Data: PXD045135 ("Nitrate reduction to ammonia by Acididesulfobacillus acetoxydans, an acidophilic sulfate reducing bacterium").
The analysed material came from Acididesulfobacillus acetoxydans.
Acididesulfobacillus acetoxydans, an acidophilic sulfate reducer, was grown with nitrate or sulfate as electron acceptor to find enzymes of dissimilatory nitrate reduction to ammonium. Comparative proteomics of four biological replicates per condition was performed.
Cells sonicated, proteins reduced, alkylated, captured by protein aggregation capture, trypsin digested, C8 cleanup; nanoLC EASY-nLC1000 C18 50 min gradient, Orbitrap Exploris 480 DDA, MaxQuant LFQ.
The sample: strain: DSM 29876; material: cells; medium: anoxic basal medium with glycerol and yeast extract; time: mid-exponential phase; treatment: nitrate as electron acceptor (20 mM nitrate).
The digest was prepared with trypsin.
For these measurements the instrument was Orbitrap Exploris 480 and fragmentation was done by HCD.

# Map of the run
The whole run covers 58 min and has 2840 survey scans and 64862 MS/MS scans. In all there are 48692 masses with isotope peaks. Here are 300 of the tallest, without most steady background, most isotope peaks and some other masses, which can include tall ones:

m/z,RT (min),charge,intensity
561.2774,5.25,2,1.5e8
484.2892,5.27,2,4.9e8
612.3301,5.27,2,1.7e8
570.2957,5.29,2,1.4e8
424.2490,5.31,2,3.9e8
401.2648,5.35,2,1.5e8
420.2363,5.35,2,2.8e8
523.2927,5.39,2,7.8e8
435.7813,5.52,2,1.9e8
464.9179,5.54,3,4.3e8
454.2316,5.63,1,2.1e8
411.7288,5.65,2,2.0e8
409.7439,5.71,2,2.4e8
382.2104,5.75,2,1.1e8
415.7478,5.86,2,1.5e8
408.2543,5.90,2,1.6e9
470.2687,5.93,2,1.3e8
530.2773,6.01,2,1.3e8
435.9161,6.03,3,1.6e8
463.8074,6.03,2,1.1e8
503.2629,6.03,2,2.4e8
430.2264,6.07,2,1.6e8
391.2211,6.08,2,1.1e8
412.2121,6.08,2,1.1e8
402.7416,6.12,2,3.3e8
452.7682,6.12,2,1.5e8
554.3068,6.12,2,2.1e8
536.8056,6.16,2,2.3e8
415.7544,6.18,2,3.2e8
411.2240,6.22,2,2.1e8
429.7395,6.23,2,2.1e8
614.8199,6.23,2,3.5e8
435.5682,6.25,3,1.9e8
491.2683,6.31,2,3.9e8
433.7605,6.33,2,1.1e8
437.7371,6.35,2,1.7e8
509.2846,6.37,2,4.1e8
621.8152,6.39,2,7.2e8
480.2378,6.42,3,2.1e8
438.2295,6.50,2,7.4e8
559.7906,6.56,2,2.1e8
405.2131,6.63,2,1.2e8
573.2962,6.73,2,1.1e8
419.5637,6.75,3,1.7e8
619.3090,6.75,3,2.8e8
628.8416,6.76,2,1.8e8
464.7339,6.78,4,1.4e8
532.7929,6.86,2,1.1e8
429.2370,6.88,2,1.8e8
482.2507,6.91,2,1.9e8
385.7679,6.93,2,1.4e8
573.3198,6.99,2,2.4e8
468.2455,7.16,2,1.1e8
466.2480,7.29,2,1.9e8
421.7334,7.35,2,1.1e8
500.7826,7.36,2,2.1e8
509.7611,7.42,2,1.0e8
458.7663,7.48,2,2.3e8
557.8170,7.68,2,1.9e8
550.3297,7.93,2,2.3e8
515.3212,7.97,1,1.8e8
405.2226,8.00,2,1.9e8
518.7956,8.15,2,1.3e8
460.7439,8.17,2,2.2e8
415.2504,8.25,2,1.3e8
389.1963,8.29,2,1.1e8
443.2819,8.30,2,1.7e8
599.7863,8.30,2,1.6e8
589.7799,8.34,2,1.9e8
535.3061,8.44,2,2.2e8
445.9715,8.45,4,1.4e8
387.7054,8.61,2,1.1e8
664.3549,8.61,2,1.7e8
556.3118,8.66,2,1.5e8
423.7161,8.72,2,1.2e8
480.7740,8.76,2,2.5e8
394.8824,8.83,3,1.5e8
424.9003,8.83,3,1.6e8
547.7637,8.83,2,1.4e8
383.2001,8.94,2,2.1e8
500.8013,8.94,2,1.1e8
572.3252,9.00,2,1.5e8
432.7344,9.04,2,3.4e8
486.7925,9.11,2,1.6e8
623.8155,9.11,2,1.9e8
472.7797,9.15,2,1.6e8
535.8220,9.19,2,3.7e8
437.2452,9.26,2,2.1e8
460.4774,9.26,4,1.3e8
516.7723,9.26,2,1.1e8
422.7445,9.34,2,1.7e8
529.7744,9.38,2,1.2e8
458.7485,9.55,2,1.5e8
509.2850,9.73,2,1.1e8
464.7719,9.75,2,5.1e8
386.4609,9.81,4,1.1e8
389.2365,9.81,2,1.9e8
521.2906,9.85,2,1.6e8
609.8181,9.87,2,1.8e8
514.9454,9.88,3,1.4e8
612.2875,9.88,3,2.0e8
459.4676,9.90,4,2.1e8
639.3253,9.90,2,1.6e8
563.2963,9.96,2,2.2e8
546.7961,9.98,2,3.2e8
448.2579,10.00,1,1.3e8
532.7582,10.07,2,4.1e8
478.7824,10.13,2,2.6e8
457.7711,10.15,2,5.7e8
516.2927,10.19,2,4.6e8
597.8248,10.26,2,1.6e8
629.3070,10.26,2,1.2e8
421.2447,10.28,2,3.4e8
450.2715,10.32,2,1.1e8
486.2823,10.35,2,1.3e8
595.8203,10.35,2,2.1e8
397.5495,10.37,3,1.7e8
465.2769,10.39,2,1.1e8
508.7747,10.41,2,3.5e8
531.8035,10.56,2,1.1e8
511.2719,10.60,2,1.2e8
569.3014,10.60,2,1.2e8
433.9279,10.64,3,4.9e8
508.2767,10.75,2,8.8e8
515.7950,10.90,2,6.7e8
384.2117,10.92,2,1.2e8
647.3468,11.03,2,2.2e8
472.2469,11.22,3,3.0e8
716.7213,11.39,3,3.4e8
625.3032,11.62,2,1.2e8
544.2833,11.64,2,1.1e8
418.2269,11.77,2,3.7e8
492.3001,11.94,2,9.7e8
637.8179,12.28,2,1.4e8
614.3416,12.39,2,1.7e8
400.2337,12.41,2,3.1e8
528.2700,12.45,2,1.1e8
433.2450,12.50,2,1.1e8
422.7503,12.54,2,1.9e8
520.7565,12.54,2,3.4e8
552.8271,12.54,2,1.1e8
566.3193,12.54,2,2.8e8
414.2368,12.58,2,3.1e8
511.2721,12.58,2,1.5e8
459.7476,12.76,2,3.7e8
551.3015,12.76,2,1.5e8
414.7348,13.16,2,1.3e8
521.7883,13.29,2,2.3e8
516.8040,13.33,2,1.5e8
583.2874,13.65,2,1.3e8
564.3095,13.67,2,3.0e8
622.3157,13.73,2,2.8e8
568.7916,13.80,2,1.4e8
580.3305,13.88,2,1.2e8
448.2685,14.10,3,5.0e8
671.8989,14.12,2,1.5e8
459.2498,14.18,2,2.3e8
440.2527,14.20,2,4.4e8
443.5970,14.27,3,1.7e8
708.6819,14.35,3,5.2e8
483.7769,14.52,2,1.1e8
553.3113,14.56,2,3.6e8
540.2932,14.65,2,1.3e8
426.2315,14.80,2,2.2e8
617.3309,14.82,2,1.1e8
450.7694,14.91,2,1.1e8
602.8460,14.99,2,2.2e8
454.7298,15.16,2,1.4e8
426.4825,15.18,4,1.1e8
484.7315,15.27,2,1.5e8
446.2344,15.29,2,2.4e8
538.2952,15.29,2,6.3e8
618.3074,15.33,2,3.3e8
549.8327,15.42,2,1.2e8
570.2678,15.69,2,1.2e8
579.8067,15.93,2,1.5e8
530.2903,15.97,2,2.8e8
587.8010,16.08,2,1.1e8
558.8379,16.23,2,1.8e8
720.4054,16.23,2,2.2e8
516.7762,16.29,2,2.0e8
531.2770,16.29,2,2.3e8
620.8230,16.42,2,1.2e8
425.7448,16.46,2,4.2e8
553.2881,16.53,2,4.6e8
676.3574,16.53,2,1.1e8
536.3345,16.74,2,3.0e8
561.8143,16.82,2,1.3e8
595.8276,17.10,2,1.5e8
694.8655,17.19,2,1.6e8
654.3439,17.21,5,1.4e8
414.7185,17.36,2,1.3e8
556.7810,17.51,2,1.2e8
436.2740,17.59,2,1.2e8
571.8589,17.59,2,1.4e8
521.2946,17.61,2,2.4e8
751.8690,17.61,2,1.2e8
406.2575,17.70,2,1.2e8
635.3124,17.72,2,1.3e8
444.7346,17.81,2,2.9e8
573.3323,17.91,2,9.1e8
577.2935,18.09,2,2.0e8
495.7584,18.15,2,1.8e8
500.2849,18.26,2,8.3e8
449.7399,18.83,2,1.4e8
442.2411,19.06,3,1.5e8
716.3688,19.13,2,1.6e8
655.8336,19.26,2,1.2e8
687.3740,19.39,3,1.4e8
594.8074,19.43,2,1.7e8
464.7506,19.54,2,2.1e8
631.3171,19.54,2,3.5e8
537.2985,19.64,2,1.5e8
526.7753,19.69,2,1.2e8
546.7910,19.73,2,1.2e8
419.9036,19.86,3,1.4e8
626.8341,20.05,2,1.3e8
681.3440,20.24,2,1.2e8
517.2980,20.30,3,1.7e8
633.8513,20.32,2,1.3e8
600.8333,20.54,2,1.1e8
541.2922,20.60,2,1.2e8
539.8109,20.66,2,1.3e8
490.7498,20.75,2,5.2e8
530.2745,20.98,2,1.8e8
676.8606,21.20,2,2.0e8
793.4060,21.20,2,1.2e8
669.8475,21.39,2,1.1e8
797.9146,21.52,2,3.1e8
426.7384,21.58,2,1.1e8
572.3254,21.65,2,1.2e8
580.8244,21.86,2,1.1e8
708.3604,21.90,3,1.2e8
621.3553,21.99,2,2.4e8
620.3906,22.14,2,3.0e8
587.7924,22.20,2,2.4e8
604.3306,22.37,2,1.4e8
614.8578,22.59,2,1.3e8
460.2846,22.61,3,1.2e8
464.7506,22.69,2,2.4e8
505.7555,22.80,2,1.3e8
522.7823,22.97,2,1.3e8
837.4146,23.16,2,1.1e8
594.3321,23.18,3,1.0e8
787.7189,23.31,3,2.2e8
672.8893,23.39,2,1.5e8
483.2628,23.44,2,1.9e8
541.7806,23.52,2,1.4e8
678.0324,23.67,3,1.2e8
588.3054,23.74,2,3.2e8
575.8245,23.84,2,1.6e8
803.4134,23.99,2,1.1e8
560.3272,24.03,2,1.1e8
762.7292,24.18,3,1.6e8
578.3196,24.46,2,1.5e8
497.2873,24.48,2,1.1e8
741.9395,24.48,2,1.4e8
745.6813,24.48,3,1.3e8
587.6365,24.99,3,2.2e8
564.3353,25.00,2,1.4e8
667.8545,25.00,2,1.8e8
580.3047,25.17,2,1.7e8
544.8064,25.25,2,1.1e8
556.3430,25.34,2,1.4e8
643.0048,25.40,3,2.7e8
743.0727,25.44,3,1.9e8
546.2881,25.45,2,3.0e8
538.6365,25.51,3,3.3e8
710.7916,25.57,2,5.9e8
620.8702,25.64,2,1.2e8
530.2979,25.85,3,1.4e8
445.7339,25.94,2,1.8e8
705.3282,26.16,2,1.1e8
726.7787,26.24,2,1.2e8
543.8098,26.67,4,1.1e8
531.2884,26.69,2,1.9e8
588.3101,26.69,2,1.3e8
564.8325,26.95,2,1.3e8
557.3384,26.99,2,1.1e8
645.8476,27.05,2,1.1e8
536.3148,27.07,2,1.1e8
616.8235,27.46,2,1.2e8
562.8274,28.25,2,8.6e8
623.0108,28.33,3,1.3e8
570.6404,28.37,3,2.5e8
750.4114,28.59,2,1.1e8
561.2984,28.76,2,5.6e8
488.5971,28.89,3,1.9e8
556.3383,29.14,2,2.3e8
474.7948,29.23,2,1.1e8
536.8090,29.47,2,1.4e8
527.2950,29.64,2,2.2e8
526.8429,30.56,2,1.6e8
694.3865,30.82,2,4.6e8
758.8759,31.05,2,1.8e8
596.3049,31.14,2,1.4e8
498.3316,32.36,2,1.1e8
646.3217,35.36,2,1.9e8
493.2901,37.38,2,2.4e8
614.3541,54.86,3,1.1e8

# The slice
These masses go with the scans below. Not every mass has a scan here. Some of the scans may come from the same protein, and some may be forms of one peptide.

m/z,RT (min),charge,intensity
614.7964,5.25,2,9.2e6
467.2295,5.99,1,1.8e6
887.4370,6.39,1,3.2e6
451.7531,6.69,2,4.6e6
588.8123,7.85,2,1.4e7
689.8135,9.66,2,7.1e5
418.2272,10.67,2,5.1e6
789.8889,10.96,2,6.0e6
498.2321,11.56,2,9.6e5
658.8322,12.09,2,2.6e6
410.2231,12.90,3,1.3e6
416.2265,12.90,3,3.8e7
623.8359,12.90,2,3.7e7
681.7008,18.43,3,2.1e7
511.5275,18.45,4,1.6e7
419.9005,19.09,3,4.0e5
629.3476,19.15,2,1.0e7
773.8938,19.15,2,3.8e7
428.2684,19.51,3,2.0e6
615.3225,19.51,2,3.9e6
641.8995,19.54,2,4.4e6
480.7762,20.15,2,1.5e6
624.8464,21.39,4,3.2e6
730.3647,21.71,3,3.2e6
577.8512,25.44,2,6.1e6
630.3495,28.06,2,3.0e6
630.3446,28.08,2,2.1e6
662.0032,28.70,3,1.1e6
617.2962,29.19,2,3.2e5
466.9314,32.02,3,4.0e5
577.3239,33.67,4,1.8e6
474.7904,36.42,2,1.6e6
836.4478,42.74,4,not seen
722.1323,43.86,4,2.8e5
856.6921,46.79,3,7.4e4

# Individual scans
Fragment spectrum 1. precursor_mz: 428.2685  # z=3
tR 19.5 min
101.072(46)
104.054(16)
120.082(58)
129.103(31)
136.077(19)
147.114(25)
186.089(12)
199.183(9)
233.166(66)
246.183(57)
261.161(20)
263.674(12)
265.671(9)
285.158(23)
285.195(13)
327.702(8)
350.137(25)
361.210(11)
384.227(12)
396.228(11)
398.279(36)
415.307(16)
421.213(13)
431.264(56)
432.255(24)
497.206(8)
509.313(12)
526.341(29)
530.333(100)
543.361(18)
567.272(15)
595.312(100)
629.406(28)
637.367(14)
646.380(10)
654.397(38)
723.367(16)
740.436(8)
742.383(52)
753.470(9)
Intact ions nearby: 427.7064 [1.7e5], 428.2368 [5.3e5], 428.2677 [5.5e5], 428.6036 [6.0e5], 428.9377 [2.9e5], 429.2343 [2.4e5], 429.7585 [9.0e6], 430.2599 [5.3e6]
Ions assigned: 147.114: y1 +K | 246.183: y2 +V | 431.264: y4 +GQ | 530.333: y5 +V | 265.671: y5++ | 629.406: y6 +V | 285.195: b3 +KGV | 398.279: b4 +L | 526.341: b5 +Q | 263.674: b5++ | 654.397: b6 +Q | 327.702: b6++ | 753.470: b7 +V | 129.103: y1-H2O | 740.436: y7-NH3 | 509.313: b5-NH3 | 637.367: b6-NH3 | 186.089: internal GQ | 285.158: internal VGQ | 384.227: internal QVVG | 101.072: imm. Q
Putative peptide: KGVLQQVVGQVK
Chance of being right: 0.99
Also possible: none

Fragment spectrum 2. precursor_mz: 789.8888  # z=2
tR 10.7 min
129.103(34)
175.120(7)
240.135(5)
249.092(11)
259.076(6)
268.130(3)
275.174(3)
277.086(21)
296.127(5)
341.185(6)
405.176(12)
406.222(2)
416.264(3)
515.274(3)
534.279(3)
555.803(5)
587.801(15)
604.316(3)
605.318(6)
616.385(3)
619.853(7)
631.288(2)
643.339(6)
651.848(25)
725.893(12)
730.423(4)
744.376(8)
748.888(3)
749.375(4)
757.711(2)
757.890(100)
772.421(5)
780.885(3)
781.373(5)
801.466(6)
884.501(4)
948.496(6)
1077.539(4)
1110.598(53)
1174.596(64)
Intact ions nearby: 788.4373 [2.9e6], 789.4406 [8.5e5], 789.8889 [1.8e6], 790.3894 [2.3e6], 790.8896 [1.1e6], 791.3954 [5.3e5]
Ions assigned: 175.120: y1 +R | 416.264: y4 +GAI | 616.385: y6 +SL | 730.423: y7 +N | 801.466: y8 +A | 948.496: y9 +M(ox) | 1077.539: y10 +E | 1174.596: y11 +P | 587.801: y11++ | 651.848: y12++ +K | 277.086: b2 +M(ox)E | 405.176: b3 +K | 884.501: y9-CH4SO | 1110.598: y11-CH4SO | 555.803: y11-CH4SO++ | 619.853: y12-CH4SO++ | 643.339: y12-NH3++ | 259.076: b2-H2O | 341.185: b3-CH4SO | 249.092: a2 | 757.890: precursor-CH4SO++ | 780.885: precursor-H2O++ | 781.373: precursor-NH3++
Putative peptide: M(ox)EKPEM(ox)ANSLGAIR
Chance of being right: 0.99
Also possible: none

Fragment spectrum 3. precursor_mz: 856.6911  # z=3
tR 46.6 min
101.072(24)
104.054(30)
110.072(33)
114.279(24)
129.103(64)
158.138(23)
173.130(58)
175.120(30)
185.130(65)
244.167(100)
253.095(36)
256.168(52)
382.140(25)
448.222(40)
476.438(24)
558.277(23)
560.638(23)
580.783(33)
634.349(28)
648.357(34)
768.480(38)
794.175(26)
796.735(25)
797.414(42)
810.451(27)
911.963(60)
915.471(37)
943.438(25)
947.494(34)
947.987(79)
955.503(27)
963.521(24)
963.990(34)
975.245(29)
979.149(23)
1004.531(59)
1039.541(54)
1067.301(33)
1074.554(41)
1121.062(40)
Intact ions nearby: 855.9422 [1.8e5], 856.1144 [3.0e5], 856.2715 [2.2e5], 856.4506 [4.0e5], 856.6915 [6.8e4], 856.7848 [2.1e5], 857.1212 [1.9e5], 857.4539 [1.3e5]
Ions assigned: none made
Putative peptide: none found

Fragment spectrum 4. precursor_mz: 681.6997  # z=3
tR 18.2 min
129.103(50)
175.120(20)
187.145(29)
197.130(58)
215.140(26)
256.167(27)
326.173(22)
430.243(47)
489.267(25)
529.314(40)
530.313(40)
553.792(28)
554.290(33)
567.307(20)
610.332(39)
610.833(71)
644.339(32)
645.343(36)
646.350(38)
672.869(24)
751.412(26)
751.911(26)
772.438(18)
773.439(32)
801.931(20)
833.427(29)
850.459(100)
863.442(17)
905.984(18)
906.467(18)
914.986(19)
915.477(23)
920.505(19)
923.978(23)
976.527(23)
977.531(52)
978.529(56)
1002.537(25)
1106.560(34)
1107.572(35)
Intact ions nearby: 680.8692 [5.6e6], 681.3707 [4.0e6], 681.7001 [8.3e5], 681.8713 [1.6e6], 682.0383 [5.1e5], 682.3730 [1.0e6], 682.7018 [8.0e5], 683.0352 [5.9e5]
Ions assigned: 1002.537: y8 | 751.412: y13++ | 801.931: y14++ +T | 850.459: y15++ +P | 567.307: y15+++ | 914.986: y16++ +E | 215.140: b2 +LT | 129.103: y1-H2O | 905.984: y16-H2O++ | 906.467: y16-NH3++ | 197.130: b2-H2O | 326.173: b3-H2O | 187.145: a2 | 751.911: y13++ isotope
Putative peptide: LTEPTSGEIIYKGQHLEK
Chance of being right: 0.90
Also possible: none
Probable co-eluting peptide: AALEGFKDVPGTR, 2+, precursor 680.87. Ions: 175.120: y1 | 256.167: b3 | 430.243: y4 | 529.314: y5 | 644.339: y6 | 772.438: y7 | 976.527: y9

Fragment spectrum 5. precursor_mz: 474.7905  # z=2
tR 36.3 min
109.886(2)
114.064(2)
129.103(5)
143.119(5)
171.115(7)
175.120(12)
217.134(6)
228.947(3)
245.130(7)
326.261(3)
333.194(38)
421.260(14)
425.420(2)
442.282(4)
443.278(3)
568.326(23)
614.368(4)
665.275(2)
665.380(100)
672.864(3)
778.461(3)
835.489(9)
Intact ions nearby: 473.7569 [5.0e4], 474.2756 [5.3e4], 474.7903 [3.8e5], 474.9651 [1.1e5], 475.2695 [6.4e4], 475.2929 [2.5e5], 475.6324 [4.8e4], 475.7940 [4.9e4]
Ions assigned: 175.120: y1 +R | 421.260: y3 +VF | 568.326: y4 +F | 665.380: y5 +P | 333.194: y5++ | 778.461: y6 +I | 835.489: y7 +G | 171.115: b2 +LG | 143.119: a2 | 217.134: internal PF-CO | 245.130: internal PF
Putative peptide: LGIPFVFR
Chance of being right: 0.99
Also possible: none

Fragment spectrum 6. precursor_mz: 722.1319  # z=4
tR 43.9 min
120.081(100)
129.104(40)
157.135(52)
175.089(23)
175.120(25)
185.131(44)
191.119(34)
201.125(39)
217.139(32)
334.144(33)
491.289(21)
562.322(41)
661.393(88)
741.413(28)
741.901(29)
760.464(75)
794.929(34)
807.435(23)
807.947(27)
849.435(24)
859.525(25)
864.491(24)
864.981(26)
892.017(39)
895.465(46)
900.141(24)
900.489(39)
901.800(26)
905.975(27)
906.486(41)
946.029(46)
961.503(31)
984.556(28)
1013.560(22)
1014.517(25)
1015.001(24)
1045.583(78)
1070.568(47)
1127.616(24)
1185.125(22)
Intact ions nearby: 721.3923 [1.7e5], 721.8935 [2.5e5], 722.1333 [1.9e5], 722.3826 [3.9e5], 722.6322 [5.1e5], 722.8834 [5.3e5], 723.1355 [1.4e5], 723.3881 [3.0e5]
Ions assigned: 175.120: y1 +R | 900.489: y7 | 1013.560: y8 +L | 741.413: y12++ | 849.435: y14++ +TD | 905.975: y15++ +I | 1070.568: y18++ +DTL | 334.144: b3 +FAD | 191.119: a2 | 120.081: imm. F
Putative peptide: FADIADIDTLITDNRTPLHFLEQAR
Chance of being right: 0.90
Also possible: none

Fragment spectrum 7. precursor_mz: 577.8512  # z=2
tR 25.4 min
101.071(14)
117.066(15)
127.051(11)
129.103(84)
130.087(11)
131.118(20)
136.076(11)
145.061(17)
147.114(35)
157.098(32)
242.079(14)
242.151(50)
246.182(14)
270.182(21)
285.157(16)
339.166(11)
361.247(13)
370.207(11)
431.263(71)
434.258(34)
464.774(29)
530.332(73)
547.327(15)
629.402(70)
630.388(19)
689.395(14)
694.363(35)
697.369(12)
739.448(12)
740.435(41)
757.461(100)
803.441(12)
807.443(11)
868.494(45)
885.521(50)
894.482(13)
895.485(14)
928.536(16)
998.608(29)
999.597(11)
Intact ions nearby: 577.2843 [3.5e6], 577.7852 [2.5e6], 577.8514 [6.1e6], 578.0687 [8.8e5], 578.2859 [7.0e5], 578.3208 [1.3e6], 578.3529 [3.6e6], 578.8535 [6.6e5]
Relative to scan 1, the neutral mass is about 128.10 Da lighter. Recurring here: scan 1's y1, y2, y4, y5 and y6. Moved by the same mass: that scan's b3 to 157.098 (b2 here), b4 to 270.182 (b3 here).
Ions assigned: 147.114: y1 +K | 246.182: y2 +V | 431.263: y4 +GQ | 530.332: y5 +V | 629.402: y6 +V | 757.461: y7 +Q | 885.521: y8 +Q | 998.608: y9 +L | 157.098: b2 +GV | 270.182: b3 +L | 130.087: y1-NH3 | 740.435: y7-NH3 | 868.494: y8-NH3 | 129.103: a2 | 242.151: internal LQ | 285.157: internal VGQ | 370.207: internal LQQ | 101.071: imm. Q
Putative peptide: GVLQQVVGQVK
Chance of being right: 0.99
Also possible: none
Probable co-eluting peptide: GSDSIM(ox)WTLK, 2+, precursor 577.28. Ions: 145.061: b2 | 361.247: y3 | 547.327: y4 | 694.363: y5 | 807.443: y6 | 894.482: y7

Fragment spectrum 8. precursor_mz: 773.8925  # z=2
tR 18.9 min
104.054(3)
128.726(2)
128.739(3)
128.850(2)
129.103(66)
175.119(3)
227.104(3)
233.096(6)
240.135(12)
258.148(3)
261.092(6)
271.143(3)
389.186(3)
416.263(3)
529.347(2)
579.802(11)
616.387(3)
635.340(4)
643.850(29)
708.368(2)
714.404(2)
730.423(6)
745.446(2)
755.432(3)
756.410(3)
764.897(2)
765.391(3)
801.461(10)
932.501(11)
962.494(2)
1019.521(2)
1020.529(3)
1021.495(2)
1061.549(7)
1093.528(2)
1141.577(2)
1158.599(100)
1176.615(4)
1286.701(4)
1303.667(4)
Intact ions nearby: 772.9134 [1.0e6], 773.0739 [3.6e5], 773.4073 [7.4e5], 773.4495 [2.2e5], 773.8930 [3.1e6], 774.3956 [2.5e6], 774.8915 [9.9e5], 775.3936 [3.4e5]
Relative to scan 2, this peptide measures about 31.99 Da lighter. Recurring here: that scan's y1, y4, y7 and y8.
Ions assigned: 175.119: y1 +R | 416.263: y4 +GAI | 529.347: y5 +L | 730.423: y7 +NS | 801.461: y8 +A | 932.501: y9 +M | 1061.549: y10 +E | 1158.599: y11 +P | 579.802: y11++ | 1286.701: y12 +K | 643.850: y12++ | 708.368: y13++ +E | 261.092: b2 +ME | 389.186: b3 +K | 1141.577: y11-NH3 | 635.340: y12-NH3++ | 233.096: a2 | 227.104: internal PE | 240.135: internal EK-H2O | 258.148: internal EK | 104.054: imm. M
Putative peptide: MEKPEMANSLGAIR
Chance of being right: 0.99
Also possible: none

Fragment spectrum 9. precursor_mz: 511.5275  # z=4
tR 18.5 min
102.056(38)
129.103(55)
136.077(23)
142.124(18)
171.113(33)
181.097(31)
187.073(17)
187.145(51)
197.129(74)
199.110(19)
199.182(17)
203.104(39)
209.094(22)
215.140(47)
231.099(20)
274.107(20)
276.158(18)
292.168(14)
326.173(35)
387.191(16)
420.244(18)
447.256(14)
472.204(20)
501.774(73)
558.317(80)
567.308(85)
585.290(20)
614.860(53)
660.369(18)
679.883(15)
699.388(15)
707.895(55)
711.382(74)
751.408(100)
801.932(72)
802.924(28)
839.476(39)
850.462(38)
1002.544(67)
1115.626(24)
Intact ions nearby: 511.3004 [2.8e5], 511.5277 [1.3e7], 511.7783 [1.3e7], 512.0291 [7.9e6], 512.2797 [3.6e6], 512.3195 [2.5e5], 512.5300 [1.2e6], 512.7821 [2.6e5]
Same neutral mass as scan 4, at another charge and at about the same time. Shared peaks include that scan's b2, y8, y13++, y14++, y15++ and y15+++.
Ions assigned: 276.158: y2 +EK | 711.382: y6 | 839.476: y7 +K | 420.244: y7++ | 1002.544: y8 +Y | 501.774: y8++ | 1115.626: y9 +I | 558.317: y9++ | 614.860: y10++ +I | 707.895: y12++ +GE | 751.408: y13++ +S | 801.932: y14++ +T | 850.462: y15++ +P | 567.308: y15+++ | 215.140: b2 +LT | 129.103: y1-H2O | 197.129: b2-H2O | 326.173: b3-H2O | 187.145: a2 | 171.113: internal PT-CO | 181.097: internal PT-H2O | 187.073: internal GE | 199.110: internal PT | 203.104: internal TE-CO | 231.099: internal TE | 274.107: internal SGE | 292.168: internal YK | 387.191: internal SGEI | 472.204: internal PTSGE | 585.290: internal PTSGEI | 102.056: imm. E | 136.077: imm. Y
Putative peptide: LTEPTSGEIIYKGQHLEK
Chance of being right: 0.99
Also possible: none

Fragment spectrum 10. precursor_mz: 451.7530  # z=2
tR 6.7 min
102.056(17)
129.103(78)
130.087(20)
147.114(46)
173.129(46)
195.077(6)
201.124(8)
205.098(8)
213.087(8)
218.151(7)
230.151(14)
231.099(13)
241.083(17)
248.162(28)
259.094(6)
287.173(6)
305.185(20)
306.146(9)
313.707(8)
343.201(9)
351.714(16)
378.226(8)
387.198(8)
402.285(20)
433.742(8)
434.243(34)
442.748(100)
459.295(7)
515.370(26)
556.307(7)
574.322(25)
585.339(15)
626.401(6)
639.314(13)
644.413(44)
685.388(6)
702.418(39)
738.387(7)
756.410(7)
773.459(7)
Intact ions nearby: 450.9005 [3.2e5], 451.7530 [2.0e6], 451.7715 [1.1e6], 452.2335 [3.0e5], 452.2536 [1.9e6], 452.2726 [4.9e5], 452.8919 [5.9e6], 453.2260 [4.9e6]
Ions assigned: 147.114: y1 +K | 402.285: y3 +RV | 515.370: y4 +I | 644.413: y5 +E | 773.459: y6 +E | 259.094: b2 +EE | 129.103: y1-H2O | 130.087: y1-NH3 | 626.401: y5-H2O | 313.707: y5-H2O++ | 378.226: y6-H2O++ | 241.083: b2-H2O | 639.314: b5-H2O | 738.387: b6-H2O | 102.056: a1 | 231.099: a2 | 442.748: precursor-H2O++
Putative peptide: EEEIRVK
Chance of being right: 0.99
Also possible: none
Probable co-eluting peptide: SLKDVAAAK, 2+, precursor 451.77. Ions: 201.124: b2 | 218.151: y2 | 459.295: y5 | 574.322: y6 | 685.388: b7 | 702.418: y7

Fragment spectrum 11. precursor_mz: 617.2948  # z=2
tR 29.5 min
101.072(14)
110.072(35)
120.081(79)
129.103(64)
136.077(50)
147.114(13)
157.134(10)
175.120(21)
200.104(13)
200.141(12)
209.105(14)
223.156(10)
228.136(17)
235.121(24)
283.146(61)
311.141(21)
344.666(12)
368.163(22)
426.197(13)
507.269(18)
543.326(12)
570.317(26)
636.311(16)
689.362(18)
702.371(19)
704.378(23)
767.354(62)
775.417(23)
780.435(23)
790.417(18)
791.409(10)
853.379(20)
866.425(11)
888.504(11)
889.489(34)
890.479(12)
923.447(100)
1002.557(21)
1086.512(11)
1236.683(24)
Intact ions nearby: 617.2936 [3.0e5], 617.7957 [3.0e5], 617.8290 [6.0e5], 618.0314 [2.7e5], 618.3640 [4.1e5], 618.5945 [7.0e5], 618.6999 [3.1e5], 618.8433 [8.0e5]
Ions assigned: 175.120: y1 +R | 507.269: y4 +GQF | 636.311: y5 +E | 767.354: y6 +M | 866.425: y7 +V | 923.447: y8 +G | 1086.512: y9 +Y | 311.141: b2 +FY | 368.163: b3 +G | 283.146: a2 | 101.072: imm. Q | 120.081: imm. F | 136.077: imm. Y
Putative peptide: FYGVMEGQFR
Chance of being right: 0.99
Also possible: none

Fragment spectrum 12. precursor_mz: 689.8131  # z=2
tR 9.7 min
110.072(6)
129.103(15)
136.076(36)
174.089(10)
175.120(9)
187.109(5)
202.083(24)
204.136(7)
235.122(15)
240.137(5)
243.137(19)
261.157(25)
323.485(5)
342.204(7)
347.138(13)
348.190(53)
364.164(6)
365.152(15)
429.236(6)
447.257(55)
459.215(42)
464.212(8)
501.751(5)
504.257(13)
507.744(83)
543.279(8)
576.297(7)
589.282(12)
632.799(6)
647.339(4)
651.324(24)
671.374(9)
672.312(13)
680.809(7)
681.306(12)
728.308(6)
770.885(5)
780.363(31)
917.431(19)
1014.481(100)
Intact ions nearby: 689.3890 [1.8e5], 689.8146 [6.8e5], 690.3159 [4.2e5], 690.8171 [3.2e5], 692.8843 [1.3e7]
Ions assigned: 175.120: y1 +R | 504.257: y5 | 651.324: y6 +F | 780.363: y7 +E | 917.431: y8 +H | 459.215: y8++ | 1014.481: y9 +P | 507.744: y9++ | 589.282: y10++ +Y | 632.799: y11++ +S | 202.083: b2 +NS | 365.152: b3 +Y | 728.308: b6 +PHE | 347.138: b3-H2O | 174.089: a2 | 680.809: precursor-H2O++ | 681.306: precursor-NH3++ | 235.122: internal PH | 364.164: internal PHE | 110.072: imm. H | 136.076: imm. Y
Putative peptide: NSYPHEFSGGQR
Chance of being right: 0.99
Also possible: none

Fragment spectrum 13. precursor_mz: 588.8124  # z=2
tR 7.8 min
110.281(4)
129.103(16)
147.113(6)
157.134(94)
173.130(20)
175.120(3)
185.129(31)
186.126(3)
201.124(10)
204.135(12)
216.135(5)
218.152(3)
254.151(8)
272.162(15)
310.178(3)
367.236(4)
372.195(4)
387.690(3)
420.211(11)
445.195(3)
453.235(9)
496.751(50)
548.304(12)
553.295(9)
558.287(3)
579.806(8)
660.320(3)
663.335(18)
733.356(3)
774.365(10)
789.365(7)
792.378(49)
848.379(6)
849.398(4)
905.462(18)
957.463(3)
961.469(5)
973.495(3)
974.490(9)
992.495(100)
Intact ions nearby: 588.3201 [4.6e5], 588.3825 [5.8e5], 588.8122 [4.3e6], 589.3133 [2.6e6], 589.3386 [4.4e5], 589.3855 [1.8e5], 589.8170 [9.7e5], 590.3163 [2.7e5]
Ions assigned: 147.113: y1 +K | 204.135: y2 +G | 420.211: y4 +SE | 548.304: y5 +K | 663.335: y6 +D | 792.378: y7 +E | 905.462: y8 +I | 453.235: y8++ | 992.495: y9 +S | 496.751: y9++ | 553.295: y10++ +I | 185.129: b2 +AI | 272.162: b3 +S | 973.495: b9 | 129.103: y1-H2O | 186.126: y2-H2O | 774.365: y7-H2O | 387.690: y7-H2O++ | 974.490: y9-H2O | 254.151: b3-H2O | 367.236: b4-H2O | 157.134: a2 | 579.806: precursor-H2O++ | 173.130: internal IS-CO | 201.124: internal IS | 445.195: internal SIED
Putative peptide: AISIEDKSEGK
Chance of being right: 0.99
Also possible: none
Probable co-eluting peptide: SKIDGGPPDYK, 2+, precursor 588.80. Ions: 216.135: b2 | 310.178: y2 | 558.287: b6 | 733.356: y7 | 848.379: y8 | 961.469: y9

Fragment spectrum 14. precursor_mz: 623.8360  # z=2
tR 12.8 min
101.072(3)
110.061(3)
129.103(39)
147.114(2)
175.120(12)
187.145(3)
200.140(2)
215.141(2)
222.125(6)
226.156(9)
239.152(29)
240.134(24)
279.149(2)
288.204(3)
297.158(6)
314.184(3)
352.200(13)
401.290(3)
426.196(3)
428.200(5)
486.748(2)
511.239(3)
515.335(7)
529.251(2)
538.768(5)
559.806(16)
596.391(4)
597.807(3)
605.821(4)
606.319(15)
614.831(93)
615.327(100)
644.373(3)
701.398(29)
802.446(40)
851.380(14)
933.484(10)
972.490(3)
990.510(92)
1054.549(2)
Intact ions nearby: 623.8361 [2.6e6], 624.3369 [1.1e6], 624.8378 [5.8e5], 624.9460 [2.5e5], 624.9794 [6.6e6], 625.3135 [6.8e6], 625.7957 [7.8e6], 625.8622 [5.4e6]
Ions assigned: 175.120: y1 +R | 288.204: y2 +L | 401.290: y3 +L | 515.335: y4 +N | 644.373: y5 +E | 701.398: y6 +G | 802.446: y7 +T | 933.484: y8 +M | 990.510: y9 +G | 559.806: y10++ +K | 314.184: b3 +QKG | 972.490: y9-H2O | 486.748: y9-H2O++ | 239.152: b2-H2O | 240.134: b2-NH3 | 297.158: b3-NH3 | 428.200: b4-NH3 | 529.251: b5-NH3 | 1054.549: b10-H2O | 101.072: a1 | 614.831: precursor-H2O++ | 615.327: precursor-NH3++
Putative peptide: QKGMTGENLLR
Chance of being right: 0.99
Also possible: none

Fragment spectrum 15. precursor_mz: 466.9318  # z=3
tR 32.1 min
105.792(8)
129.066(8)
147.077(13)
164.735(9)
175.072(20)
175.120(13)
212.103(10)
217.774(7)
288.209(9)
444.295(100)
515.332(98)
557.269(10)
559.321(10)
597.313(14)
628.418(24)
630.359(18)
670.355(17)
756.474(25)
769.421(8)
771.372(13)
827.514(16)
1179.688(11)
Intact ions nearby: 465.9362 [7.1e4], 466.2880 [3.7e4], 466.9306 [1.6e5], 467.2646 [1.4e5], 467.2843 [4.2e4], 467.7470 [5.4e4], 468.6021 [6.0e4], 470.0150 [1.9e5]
Ions assigned: 175.120: y1 +R | 444.295: y4 +GVL | 515.332: y5 +A | 628.418: y6 +L | 756.474: y8 +GA | 827.514: y9 +A | 175.072: b2 +SS | 771.372: b9 | 147.077: a2 | 129.066: internal AG | 212.103: internal PN
Putative peptide: SSPNSVAGALAGVLR
Chance of being right: 0.99
Also possible: none

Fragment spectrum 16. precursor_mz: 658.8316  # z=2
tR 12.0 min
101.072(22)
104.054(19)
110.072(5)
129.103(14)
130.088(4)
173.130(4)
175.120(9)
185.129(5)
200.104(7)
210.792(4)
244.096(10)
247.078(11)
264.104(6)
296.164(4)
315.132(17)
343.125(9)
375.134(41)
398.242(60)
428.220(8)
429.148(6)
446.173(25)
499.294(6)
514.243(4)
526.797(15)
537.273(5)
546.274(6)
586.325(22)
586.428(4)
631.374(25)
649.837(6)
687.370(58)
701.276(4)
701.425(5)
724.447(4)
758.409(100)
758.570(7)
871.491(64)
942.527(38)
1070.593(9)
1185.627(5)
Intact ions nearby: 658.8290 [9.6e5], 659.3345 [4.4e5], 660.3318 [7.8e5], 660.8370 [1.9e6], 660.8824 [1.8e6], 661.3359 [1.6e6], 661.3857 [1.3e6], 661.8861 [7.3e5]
Ions assigned: 398.242: y4 | 499.294: y5 +T | 586.325: y6 +S | 687.370: y7 +T | 758.409: y8 +A | 871.491: y9 +L | 942.527: y10 +A | 1070.593: y11 +Q | 1185.627: y12 +D | 247.078: b2 +MD | 375.134: b3 +Q | 446.173: b4 +A | 129.103: y1-H2O | 130.088: y1-NH3 | 526.797: y11-H2O++ | 429.148: b4-NH3 | 649.837: precursor-H2O++ | 185.129: internal AL | 200.104: internal QA | 244.096: internal DQ | 315.132: internal DQA | 101.072: imm. Q | 104.054: imm. M
Putative peptide: MDQALATSTPGPK
Chance of being right: 0.99
Also possible: none

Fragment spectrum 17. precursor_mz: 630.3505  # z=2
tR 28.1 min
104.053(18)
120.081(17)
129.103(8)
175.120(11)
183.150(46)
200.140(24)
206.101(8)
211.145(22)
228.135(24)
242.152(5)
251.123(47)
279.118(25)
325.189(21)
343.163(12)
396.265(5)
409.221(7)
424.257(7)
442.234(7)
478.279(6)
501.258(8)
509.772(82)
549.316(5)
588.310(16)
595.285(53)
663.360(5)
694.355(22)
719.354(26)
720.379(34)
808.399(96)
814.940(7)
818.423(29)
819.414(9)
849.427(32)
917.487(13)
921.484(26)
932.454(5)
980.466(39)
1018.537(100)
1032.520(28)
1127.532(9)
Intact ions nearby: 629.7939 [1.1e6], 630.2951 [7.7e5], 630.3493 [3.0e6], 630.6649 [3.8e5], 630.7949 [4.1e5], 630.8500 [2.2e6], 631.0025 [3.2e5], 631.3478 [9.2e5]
Ions assigned: 175.120: y1 +R | 409.221: y3 +FS | 595.285: y5 +GE | 694.355: y6 +V | 808.399: y7 +N | 921.484: y8 +I | 1018.537: y9 +P | 509.772: y9++ | 242.152: b3 +AGI | 501.258: y9-NH3++ | 183.150: internal IP-CO | 200.140: internal IN-CO | 211.145: internal IP | 228.135: internal IN | 325.189: internal PIN | 424.257: internal PINV | 120.081: imm. F
Putative peptide: AGIPINVGEFSR
Chance of being right: 0.90
Also possible: none
Probable co-eluting peptide: MFMEGNAFGVR, 2+, precursor 629.79. Ions: 279.118: b2 | 478.279: y4 | 549.316: y5 | 663.360: y6 | 720.379: y7 | 849.427: y8 | 980.466: y9 | 1127.532: y10

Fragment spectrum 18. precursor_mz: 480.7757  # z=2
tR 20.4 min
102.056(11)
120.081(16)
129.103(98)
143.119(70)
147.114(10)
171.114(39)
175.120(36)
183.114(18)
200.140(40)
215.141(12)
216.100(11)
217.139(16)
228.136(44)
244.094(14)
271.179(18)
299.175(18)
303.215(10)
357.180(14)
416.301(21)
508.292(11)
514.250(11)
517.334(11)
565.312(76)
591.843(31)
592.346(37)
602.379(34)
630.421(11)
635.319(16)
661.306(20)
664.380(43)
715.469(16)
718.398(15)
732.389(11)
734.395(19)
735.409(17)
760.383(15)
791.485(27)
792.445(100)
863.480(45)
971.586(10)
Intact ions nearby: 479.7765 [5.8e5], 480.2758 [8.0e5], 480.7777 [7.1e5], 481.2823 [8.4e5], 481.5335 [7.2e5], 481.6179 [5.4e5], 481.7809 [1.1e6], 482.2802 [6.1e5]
Ions assigned: none made
Putative peptide: none found

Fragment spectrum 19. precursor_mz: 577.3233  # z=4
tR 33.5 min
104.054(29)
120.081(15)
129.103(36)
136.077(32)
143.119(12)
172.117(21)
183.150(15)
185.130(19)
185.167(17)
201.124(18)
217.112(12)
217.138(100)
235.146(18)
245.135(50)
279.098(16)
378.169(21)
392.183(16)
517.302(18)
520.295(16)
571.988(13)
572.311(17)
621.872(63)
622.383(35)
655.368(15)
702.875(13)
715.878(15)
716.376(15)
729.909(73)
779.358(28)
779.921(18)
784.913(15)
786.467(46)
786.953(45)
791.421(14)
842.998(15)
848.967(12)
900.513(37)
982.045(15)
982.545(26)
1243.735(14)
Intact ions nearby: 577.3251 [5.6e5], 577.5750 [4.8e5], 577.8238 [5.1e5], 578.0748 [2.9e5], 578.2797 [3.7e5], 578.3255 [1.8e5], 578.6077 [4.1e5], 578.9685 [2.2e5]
Ions assigned: 517.302: y5 | 791.421: y7 +HH | 621.872: y11++ | 729.909: y13++ +SE | 842.998: y15++ +II | 900.513: y16++ +D | 982.045: y17++ +Y | 245.135: b2 +ML | 129.103: y1-H2O | 217.138: a2 | 185.130: internal LA | 201.124: internal IS | 279.098: internal YD | 378.169: internal VYD | 392.183: internal YDI | 104.054: imm. M | 136.077: imm. Y | 982.545: y17++ isotope
Putative peptide: MLVYDIISEPIKIHHLAEGK
Chance of being right: 0.90
Also possible: none

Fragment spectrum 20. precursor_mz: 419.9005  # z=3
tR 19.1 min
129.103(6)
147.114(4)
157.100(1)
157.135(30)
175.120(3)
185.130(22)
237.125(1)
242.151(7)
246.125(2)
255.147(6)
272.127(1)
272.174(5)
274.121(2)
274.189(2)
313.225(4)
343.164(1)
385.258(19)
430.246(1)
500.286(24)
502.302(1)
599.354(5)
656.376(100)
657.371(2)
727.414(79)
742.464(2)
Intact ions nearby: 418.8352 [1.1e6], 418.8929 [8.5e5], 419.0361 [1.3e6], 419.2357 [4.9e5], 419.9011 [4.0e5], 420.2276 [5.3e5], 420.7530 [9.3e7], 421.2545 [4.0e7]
Ions assigned: 175.120: y1 +R | 274.189: y2 +V | 502.302: y4 +LD
Putative peptide: KDGENVLLDVR
Chance of being right: 0.90
Also possible: none

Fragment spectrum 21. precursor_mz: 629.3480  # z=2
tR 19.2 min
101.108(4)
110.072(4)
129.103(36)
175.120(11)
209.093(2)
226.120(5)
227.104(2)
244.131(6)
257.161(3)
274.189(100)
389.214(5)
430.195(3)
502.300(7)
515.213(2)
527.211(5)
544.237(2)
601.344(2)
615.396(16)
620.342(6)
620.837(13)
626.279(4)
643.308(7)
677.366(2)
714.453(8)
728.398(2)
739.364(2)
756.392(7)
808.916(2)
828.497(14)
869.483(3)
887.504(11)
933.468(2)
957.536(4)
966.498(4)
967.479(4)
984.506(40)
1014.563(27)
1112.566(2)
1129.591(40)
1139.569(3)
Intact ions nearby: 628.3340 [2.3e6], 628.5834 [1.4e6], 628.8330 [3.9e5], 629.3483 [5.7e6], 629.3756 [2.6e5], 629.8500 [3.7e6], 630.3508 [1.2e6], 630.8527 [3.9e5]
The same neutral mass as scan 20, at another charge and at about the same time. Shared peaks include scan 20's y1, y2 and y4.
Ions assigned: 175.120: y1 +R | 274.189: y2 +V | 389.214: y3 +D | 502.300: y4 +L | 714.453: y6 +VL | 828.497: y7 +N | 957.536: y8 +E | 1014.563: y9 +G | 1129.591: y10 +D | 244.131: b2 +KD | 430.195: b4 +GE | 544.237: b5 +N | 643.308: b6 +V | 756.392: b7 +L | 869.483: b8 +L | 984.506: b9 +D | 257.161: y2-NH3 | 1112.566: y10-NH3 | 226.120: b2-H2O | 227.104: b2-NH3 | 527.211: b5-NH3 | 626.279: b6-NH3 | 739.364: b7-NH3 | 966.498: b9-H2O | 967.479: b9-NH3 | 101.108: a1 | 728.398: a7 | 620.342: precursor-H2O++ | 620.837: precursor-NH3++
Putative peptide: KDGENVLLDVR
Chance of being right: 0.99
Also possible: none

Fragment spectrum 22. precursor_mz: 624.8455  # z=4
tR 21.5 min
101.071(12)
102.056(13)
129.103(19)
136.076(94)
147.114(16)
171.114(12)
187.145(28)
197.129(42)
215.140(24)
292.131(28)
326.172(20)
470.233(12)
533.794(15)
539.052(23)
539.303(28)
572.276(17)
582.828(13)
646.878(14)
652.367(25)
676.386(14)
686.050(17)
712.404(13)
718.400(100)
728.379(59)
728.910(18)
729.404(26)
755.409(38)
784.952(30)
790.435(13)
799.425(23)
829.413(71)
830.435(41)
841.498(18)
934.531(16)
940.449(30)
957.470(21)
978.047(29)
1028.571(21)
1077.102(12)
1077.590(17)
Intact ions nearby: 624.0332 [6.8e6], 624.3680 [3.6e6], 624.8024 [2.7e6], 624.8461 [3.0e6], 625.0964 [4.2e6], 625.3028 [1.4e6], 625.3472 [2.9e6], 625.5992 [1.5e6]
Compared with scan 9, this peptide measures about 453.27 Da heavier. Shared peaks include scan 9's b2. Moved by the same mass, divided by the ion's charge: scan 9's y7++ to 646.878 (y11++ here), y9++ to 784.952 (y13++ here), y10++ to 841.498 (y14++ here), y12++ to 934.531 (y16++ here), y13++ to 978.047 (y17++ here).
Ions assigned: 582.828: y10++ | 646.878: y11++ +K | 784.952: y13++ +IY | 841.498: y14++ +I | 934.531: y16++ +GE | 978.047: y17++ +S | 652.367: y17+++ | 1028.571: y18++ +T | 686.050: y18+++ | 1077.102: y19++ +P | 718.400: y19+++ | 539.052: y19++++ | 215.140: b2 +LT | 712.404: y6-NH3 | 197.129: b2-H2O | 326.172: b3-H2O | 187.145: a2 | 101.071: imm. Q | 102.056: imm. E | 136.076: imm. Y | 539.303: y19++++ isotope
Putative peptide: LTEPTSGEIIYKGQHLEKLSPR
Chance of being right: 0.90
Also possible: none
Probable co-eluting peptide: AGYQTGVDFYK, 2+, precursor 624.80. Ions: 147.114: y1 | 292.131: b3 | 572.276: y4 | 829.413: y7 | 957.470: y8

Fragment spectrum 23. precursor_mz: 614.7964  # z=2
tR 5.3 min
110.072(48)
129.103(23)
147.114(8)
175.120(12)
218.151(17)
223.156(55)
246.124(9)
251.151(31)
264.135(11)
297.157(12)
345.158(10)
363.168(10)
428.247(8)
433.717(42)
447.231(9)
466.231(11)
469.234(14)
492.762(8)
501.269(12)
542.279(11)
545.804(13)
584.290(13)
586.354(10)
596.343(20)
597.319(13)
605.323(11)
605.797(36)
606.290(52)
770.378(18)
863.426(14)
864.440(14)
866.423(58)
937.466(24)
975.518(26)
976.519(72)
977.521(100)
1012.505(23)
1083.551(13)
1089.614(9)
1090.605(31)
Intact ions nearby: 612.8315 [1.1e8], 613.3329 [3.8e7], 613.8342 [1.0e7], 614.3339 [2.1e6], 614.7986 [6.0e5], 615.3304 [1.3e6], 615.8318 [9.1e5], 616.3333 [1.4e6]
Ions assigned: 175.120: y1 +R | 447.231: y4 +GQS | 584.290: y5 +H | 866.423: y8 +PGQ | 433.717: y8++ | 937.466: y9 +A | 469.234: y9++ | 363.168: b3 +QYA | 345.158: b3-H2O | 264.135: a2 | 605.797: precursor-H2O++ | 606.290: precursor-NH3++ | 110.072: imm. H
Putative peptide: QYAPGQHGQSR
Chance of being right: 0.99
Also possible: none

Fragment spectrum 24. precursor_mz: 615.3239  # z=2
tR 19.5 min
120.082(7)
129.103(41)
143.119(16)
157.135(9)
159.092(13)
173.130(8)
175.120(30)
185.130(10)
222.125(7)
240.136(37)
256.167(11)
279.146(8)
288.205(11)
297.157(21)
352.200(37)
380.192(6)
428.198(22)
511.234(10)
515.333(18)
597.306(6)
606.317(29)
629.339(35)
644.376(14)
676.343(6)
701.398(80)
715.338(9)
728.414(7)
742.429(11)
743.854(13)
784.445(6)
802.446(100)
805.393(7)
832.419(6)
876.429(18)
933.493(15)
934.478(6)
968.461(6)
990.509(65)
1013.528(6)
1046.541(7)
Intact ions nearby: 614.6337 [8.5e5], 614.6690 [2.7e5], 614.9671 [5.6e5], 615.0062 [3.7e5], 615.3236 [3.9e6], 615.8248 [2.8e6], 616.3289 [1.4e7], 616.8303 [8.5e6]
Relative to scan 14, the neutral mass is about 17.02 Da lighter. Recurring here: scan 14's y1, y2, y4, y5, y6, y7, y8 and y9. Shifted by that mass: that scan's b3 to 297.157.
Ions assigned: 175.120: y1 +R | 288.205: y2 +L | 515.333: y4 +NL | 644.376: y5 +E | 701.398: y6 +G | 802.446: y7 +T | 933.493: y8 +M | 990.509: y9 +G | 240.136: b2 +(pyro)-QK | 297.157: b3 +G | 428.198: b4 +M | 222.125: b2-H2O | 279.146: b3-H2O | 511.234: b5-H2O | 606.317: precursor-H2O++
Putative peptide: (pyro)-QKGMTGENLLR
Chance of being right: 0.99
Also possible: none
Probable co-eluting peptide: ALAVAEVNAGMGK, 2+, precursor 615.83. Ions: 185.130: b2 | 256.167: b3 | 805.393: y8 | 876.429: y9 | 1046.541: y11

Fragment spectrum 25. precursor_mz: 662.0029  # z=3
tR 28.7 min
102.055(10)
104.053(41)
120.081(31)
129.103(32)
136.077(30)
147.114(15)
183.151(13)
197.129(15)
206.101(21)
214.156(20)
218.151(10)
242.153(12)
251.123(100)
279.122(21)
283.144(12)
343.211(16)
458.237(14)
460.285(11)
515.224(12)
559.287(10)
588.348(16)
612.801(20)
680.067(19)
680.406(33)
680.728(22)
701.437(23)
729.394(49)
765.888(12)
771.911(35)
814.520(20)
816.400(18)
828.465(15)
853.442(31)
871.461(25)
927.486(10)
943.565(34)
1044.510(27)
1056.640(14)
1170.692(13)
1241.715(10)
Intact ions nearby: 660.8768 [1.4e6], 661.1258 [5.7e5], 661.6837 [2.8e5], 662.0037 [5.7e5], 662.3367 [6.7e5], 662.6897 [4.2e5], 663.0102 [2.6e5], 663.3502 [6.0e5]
Ions assigned: none made
Putative peptide: no peptide assigned

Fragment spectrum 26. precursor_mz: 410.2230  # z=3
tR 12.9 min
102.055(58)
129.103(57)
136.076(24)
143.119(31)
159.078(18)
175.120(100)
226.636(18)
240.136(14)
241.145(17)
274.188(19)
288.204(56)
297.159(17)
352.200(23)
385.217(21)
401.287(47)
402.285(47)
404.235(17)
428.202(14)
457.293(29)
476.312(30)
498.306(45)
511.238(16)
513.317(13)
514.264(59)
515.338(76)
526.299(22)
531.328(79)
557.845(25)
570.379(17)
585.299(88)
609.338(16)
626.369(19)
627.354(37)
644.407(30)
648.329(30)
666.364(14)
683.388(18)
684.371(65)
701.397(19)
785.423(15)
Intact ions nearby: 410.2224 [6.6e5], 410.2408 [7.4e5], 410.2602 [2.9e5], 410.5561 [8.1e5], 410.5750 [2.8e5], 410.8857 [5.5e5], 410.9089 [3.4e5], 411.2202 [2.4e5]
Relative to scan 14, the neutral mass is about 18.01 Da lighter. The peaks in common include that scan's y1, y2, y3 and y6.
Ions assigned: 175.120: y1 +R | 288.204: y2 +L | 401.287: y3 +L | 701.397: y6 +GEN | 498.306: y4-NH3 | 626.369: y5-H2O | 627.354: y5-NH3 | 683.388: y6-H2O | 684.371: y6-NH3 | 240.136: b2-NH3 | 297.159: b3-NH3 | 428.202: b4-NH3 | 511.238: b5-NH3 | 102.055: imm. E
Putative peptide: QKGMT(-h2o)GENLLR
Chance of being right: 0.50
Also possible: QKGMTGE(-h2o)NLLR [0.40]
Too few site-determining ions to place the modification firmly.

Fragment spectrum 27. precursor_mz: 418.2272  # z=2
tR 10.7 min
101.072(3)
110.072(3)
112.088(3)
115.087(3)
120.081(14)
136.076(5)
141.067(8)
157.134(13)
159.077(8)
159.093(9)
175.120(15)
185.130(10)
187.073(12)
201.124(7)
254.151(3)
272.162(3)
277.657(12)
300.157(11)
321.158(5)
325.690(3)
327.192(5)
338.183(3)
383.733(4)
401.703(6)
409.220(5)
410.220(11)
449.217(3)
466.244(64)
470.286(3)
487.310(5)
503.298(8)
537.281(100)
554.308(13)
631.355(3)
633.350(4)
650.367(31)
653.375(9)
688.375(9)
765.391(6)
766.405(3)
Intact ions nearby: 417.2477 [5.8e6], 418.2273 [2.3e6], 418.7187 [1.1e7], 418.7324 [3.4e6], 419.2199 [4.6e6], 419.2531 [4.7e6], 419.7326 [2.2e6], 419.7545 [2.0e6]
Ions assigned: 175.120: y1 +R | 503.298: y5 | 631.355: y6 +Q | 688.375: y7 +G | 409.220: precursor-H2O++ | 101.072: imm. Q | 112.088: imm. R-NH3 | 120.081: imm. F
Putative peptide: FGQGALSR
Chance of being right: 0.90
Also possible: none

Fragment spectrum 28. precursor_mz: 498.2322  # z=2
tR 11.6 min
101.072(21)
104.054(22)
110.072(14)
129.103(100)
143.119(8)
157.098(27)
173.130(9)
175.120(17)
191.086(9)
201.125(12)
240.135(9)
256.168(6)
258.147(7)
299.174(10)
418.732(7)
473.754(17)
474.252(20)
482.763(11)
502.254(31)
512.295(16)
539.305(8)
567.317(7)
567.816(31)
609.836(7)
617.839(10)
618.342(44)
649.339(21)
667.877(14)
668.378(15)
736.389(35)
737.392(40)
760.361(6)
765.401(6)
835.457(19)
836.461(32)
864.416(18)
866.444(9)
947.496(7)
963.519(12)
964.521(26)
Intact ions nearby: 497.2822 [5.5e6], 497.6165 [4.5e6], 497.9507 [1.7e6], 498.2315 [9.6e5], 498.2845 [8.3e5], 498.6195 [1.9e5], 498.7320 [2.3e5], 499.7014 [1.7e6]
Ions assigned: 502.254: y4 | 864.416: y7 +SQF | 129.103: y1-H2O | 258.147: y2-H2O | 760.361: y6-NH3 | 191.086: a2 | 101.072: imm. Q | 104.054: imm. M
Putative peptide: MSQFPEEK
Chance of being right: 0.90
Also possible: none
Probable co-eluting peptide: GVVTGIQVSHSHIR, 3+, precursor 497.28. Ions: 157.098: b2 | 175.120: y1 | 256.168: b3 | 512.295: y4 | 736.389: y6 | 835.457: y7

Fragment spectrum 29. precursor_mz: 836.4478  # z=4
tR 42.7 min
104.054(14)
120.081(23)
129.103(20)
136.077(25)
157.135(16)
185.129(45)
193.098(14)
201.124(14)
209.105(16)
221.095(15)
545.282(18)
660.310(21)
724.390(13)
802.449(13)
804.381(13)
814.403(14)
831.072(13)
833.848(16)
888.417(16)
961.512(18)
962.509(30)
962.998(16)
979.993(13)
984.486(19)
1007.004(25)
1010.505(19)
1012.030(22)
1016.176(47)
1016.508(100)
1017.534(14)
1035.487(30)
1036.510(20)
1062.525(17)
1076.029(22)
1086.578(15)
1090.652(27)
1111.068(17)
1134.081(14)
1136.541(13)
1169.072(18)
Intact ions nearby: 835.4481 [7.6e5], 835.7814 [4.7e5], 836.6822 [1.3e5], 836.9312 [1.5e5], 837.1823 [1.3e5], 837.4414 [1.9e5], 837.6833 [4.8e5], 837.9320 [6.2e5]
Ions assigned: none made
Putative peptide: no peptide assigned

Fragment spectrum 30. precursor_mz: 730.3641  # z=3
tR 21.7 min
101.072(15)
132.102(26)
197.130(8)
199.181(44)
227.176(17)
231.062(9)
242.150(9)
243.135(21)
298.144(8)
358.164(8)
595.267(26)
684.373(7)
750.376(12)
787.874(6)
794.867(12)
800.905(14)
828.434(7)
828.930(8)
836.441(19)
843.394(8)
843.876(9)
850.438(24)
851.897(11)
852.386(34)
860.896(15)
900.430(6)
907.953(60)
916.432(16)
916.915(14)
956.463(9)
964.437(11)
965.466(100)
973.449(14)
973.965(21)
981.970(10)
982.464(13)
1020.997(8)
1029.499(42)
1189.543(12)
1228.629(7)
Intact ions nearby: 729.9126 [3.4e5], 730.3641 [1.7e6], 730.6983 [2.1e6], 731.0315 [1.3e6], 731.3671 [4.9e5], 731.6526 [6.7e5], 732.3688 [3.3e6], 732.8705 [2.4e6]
Ions assigned: 132.102: y1 +L | 981.970: y17++ | 227.176: b2 +LL | 684.373: b6 | 1228.629: b11 | 750.376: b13++ +RD | 800.905: b14++ +T | 850.438: b15++ +V | 907.953: b16++ +D | 965.466: b17++ +D | 1029.499: b18++ +Q | 242.150: y2-H2O | 243.135: y2-NH3 | 358.164: y3-NH3 | 973.449: y17-NH3++ | 956.463: b17-H2O++ | 1020.997: b18-NH3++ | 199.181: a2 | 231.062: internal DD | 101.072: imm. Q | 982.464: y17++ isotope
Putative peptide: LLEGRDQSTIDRDTVDDQL
Chance of being right: 0.99
Also possible: none

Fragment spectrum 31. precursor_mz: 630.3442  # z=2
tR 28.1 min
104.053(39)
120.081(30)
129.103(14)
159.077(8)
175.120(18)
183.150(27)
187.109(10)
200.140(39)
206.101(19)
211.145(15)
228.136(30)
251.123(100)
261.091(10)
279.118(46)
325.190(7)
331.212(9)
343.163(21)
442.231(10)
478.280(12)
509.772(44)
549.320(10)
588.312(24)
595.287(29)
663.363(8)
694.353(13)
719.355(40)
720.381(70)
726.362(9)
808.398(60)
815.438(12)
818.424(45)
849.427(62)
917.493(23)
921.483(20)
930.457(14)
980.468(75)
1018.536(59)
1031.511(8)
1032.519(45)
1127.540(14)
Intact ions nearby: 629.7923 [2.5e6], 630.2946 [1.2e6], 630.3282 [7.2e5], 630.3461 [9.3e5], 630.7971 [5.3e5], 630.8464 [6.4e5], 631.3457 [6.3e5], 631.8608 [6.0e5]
The same precursor as scan 17 and at about the same time. Recurring here: scan 17's y1, y5, y6, y7, y8, y9 and y9++.
Ions assigned: 175.120: y1 +R | 595.287: y5 | 694.353: y6 +V | 808.398: y7 +N | 921.483: y8 +I | 1018.536: y9 +P | 509.772: y9++ | 325.190: internal PIN | 120.081: imm. F
Putative peptide: AGIPINVGEFSR
Chance of being right: 0.99
Also possible: none
Probable co-eluting peptide: MFMEGNAFGVR, 2+, precursor 629.79. Ions: 279.118: b2 | 331.212: y3 | 478.280: y4 | 549.320: y5 | 663.363: y6 | 720.381: y7 | 849.427: y8 | 980.468: y9 | 1127.540: y10

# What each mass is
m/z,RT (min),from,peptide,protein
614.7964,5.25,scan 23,QYAPGQHGQSR,rpsD
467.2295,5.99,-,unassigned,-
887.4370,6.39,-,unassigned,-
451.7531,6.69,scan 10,EEEIRVK,"Asp23 family, cell envelope-related function (A0A8S0X617)"
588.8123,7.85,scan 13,AISIEDKSEGK,ABC transporter (A0A8S0WGT0)
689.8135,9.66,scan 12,NSYPHEFSGGQR,a variant or close relative of ABC transporter (A0A8S0WGT0)
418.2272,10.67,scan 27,FGQGALSR,DeoR-type HTH domain protein (A0A8S0XWA7)
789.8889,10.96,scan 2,M(ox)EKPEM(ox)ANSLGAIR,"Asp23 family, cell envelope-related function (A0A8S0X617)"
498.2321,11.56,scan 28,MSQFPEEK,DeoR-type HTH domain protein (A0A8S0XWA7)
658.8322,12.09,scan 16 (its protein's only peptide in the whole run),MDQALATSTPGPK,"Chromate transporter, chromate ion transporter (A0A8S0WYH8) (rests on one peptide)"
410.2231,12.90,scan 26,QKGMT(-h2o)GENLLR (site uncertain),rpsD
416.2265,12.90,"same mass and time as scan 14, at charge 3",QKGMTGENLLR,rpsD
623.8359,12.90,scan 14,QKGMTGENLLR,rpsD
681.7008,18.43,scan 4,LTEPTSGEIIYKGQHLEK,ABC transporter (A0A8S0WGT0)
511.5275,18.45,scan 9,LTEPTSGEIIYKGQHLEK,ABC transporter (A0A8S0WGT0)
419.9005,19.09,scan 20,KDGENVLLDVR,ABC transporter (A0A8S0WGT0)
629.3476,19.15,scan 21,KDGENVLLDVR,ABC transporter (A0A8S0WGT0)
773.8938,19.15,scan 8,MEKPEMANSLGAIR,"Asp23 family, cell envelope-related function (A0A8S0X617)"
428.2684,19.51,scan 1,KGVLQQVVGQVK,ABC transporter (A0A8S0WGT0)
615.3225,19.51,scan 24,(pyro)-QKGMTGENLLR,rpsD
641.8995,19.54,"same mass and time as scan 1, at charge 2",KGVLQQVVGQVK,ABC transporter (A0A8S0WGT0)
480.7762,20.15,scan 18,unassigned,-
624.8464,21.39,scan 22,LTEPTSGEIIYKGQHLEKLSPR,ABC transporter (A0A8S0WGT0)
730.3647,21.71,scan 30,LLEGRDQSTIDRDTVDDQL,Uncharacterized protein (A0A8S0VXH8)
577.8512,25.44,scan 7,GVLQQVVGQVK,ABC transporter (A0A8S0WGT0)
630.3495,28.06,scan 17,AGIPINVGEFSR,DeoR-type HTH domain protein (A0A8S0XWA7)
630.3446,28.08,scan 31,AGIPINVGEFSR,DeoR-type HTH domain protein (A0A8S0XWA7)
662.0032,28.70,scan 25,unassigned,-
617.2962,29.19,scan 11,FYGVMEGQFR,rpsD
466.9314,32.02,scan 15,SSPNSVAGALAGVLR,"Sporulation stage V, protein S (A0A8S0W9C6)"
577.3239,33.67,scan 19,MLVYDIISEPIKIHHLAEGK,ABC transporter (A0A8S0WGT0)
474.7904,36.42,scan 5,LGIPFVFR,"HAD phosphatase, IIIA (A0A8S0Y345)"
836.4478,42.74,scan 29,unassigned,-
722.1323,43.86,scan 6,FADIADIDTLITDNRTPLHFLEQAR,DeoR-type HTH domain protein (A0A8S0XWA7)
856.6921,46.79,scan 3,unassigned,-

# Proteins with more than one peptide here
- Scans 1, 4, 7, 9, 12, 13, 19, 20, 21 and 22: 8 peptides of ABC transporter (DEACI_2835, A0A8S0WGT0) or of its close relatives.
- Scans 2, 8 and 10: 2 peptides of Asp23 family, cell envelope-related function (DEACI_2502, A0A8S0X617). These scans cover residues 1-14 and 125-131 of its 131 residues.
- Scans 6, 17, 27, 28 and 31: 4 peptides of DeoR-type HTH domain protein (DEACI_1560, A0A8S0XWA7). These scans cover residues 17-28, 73-80 and 213-245 of its 260 residues.
- Scans 11, 14, 23, 24 and 26: 3 peptides of Small ribosomal subunit protein uS4 (rpsD, A0A8S0XVB0). These scans cover residues 37-47, 67-76 and 85-95 of its 209 residues.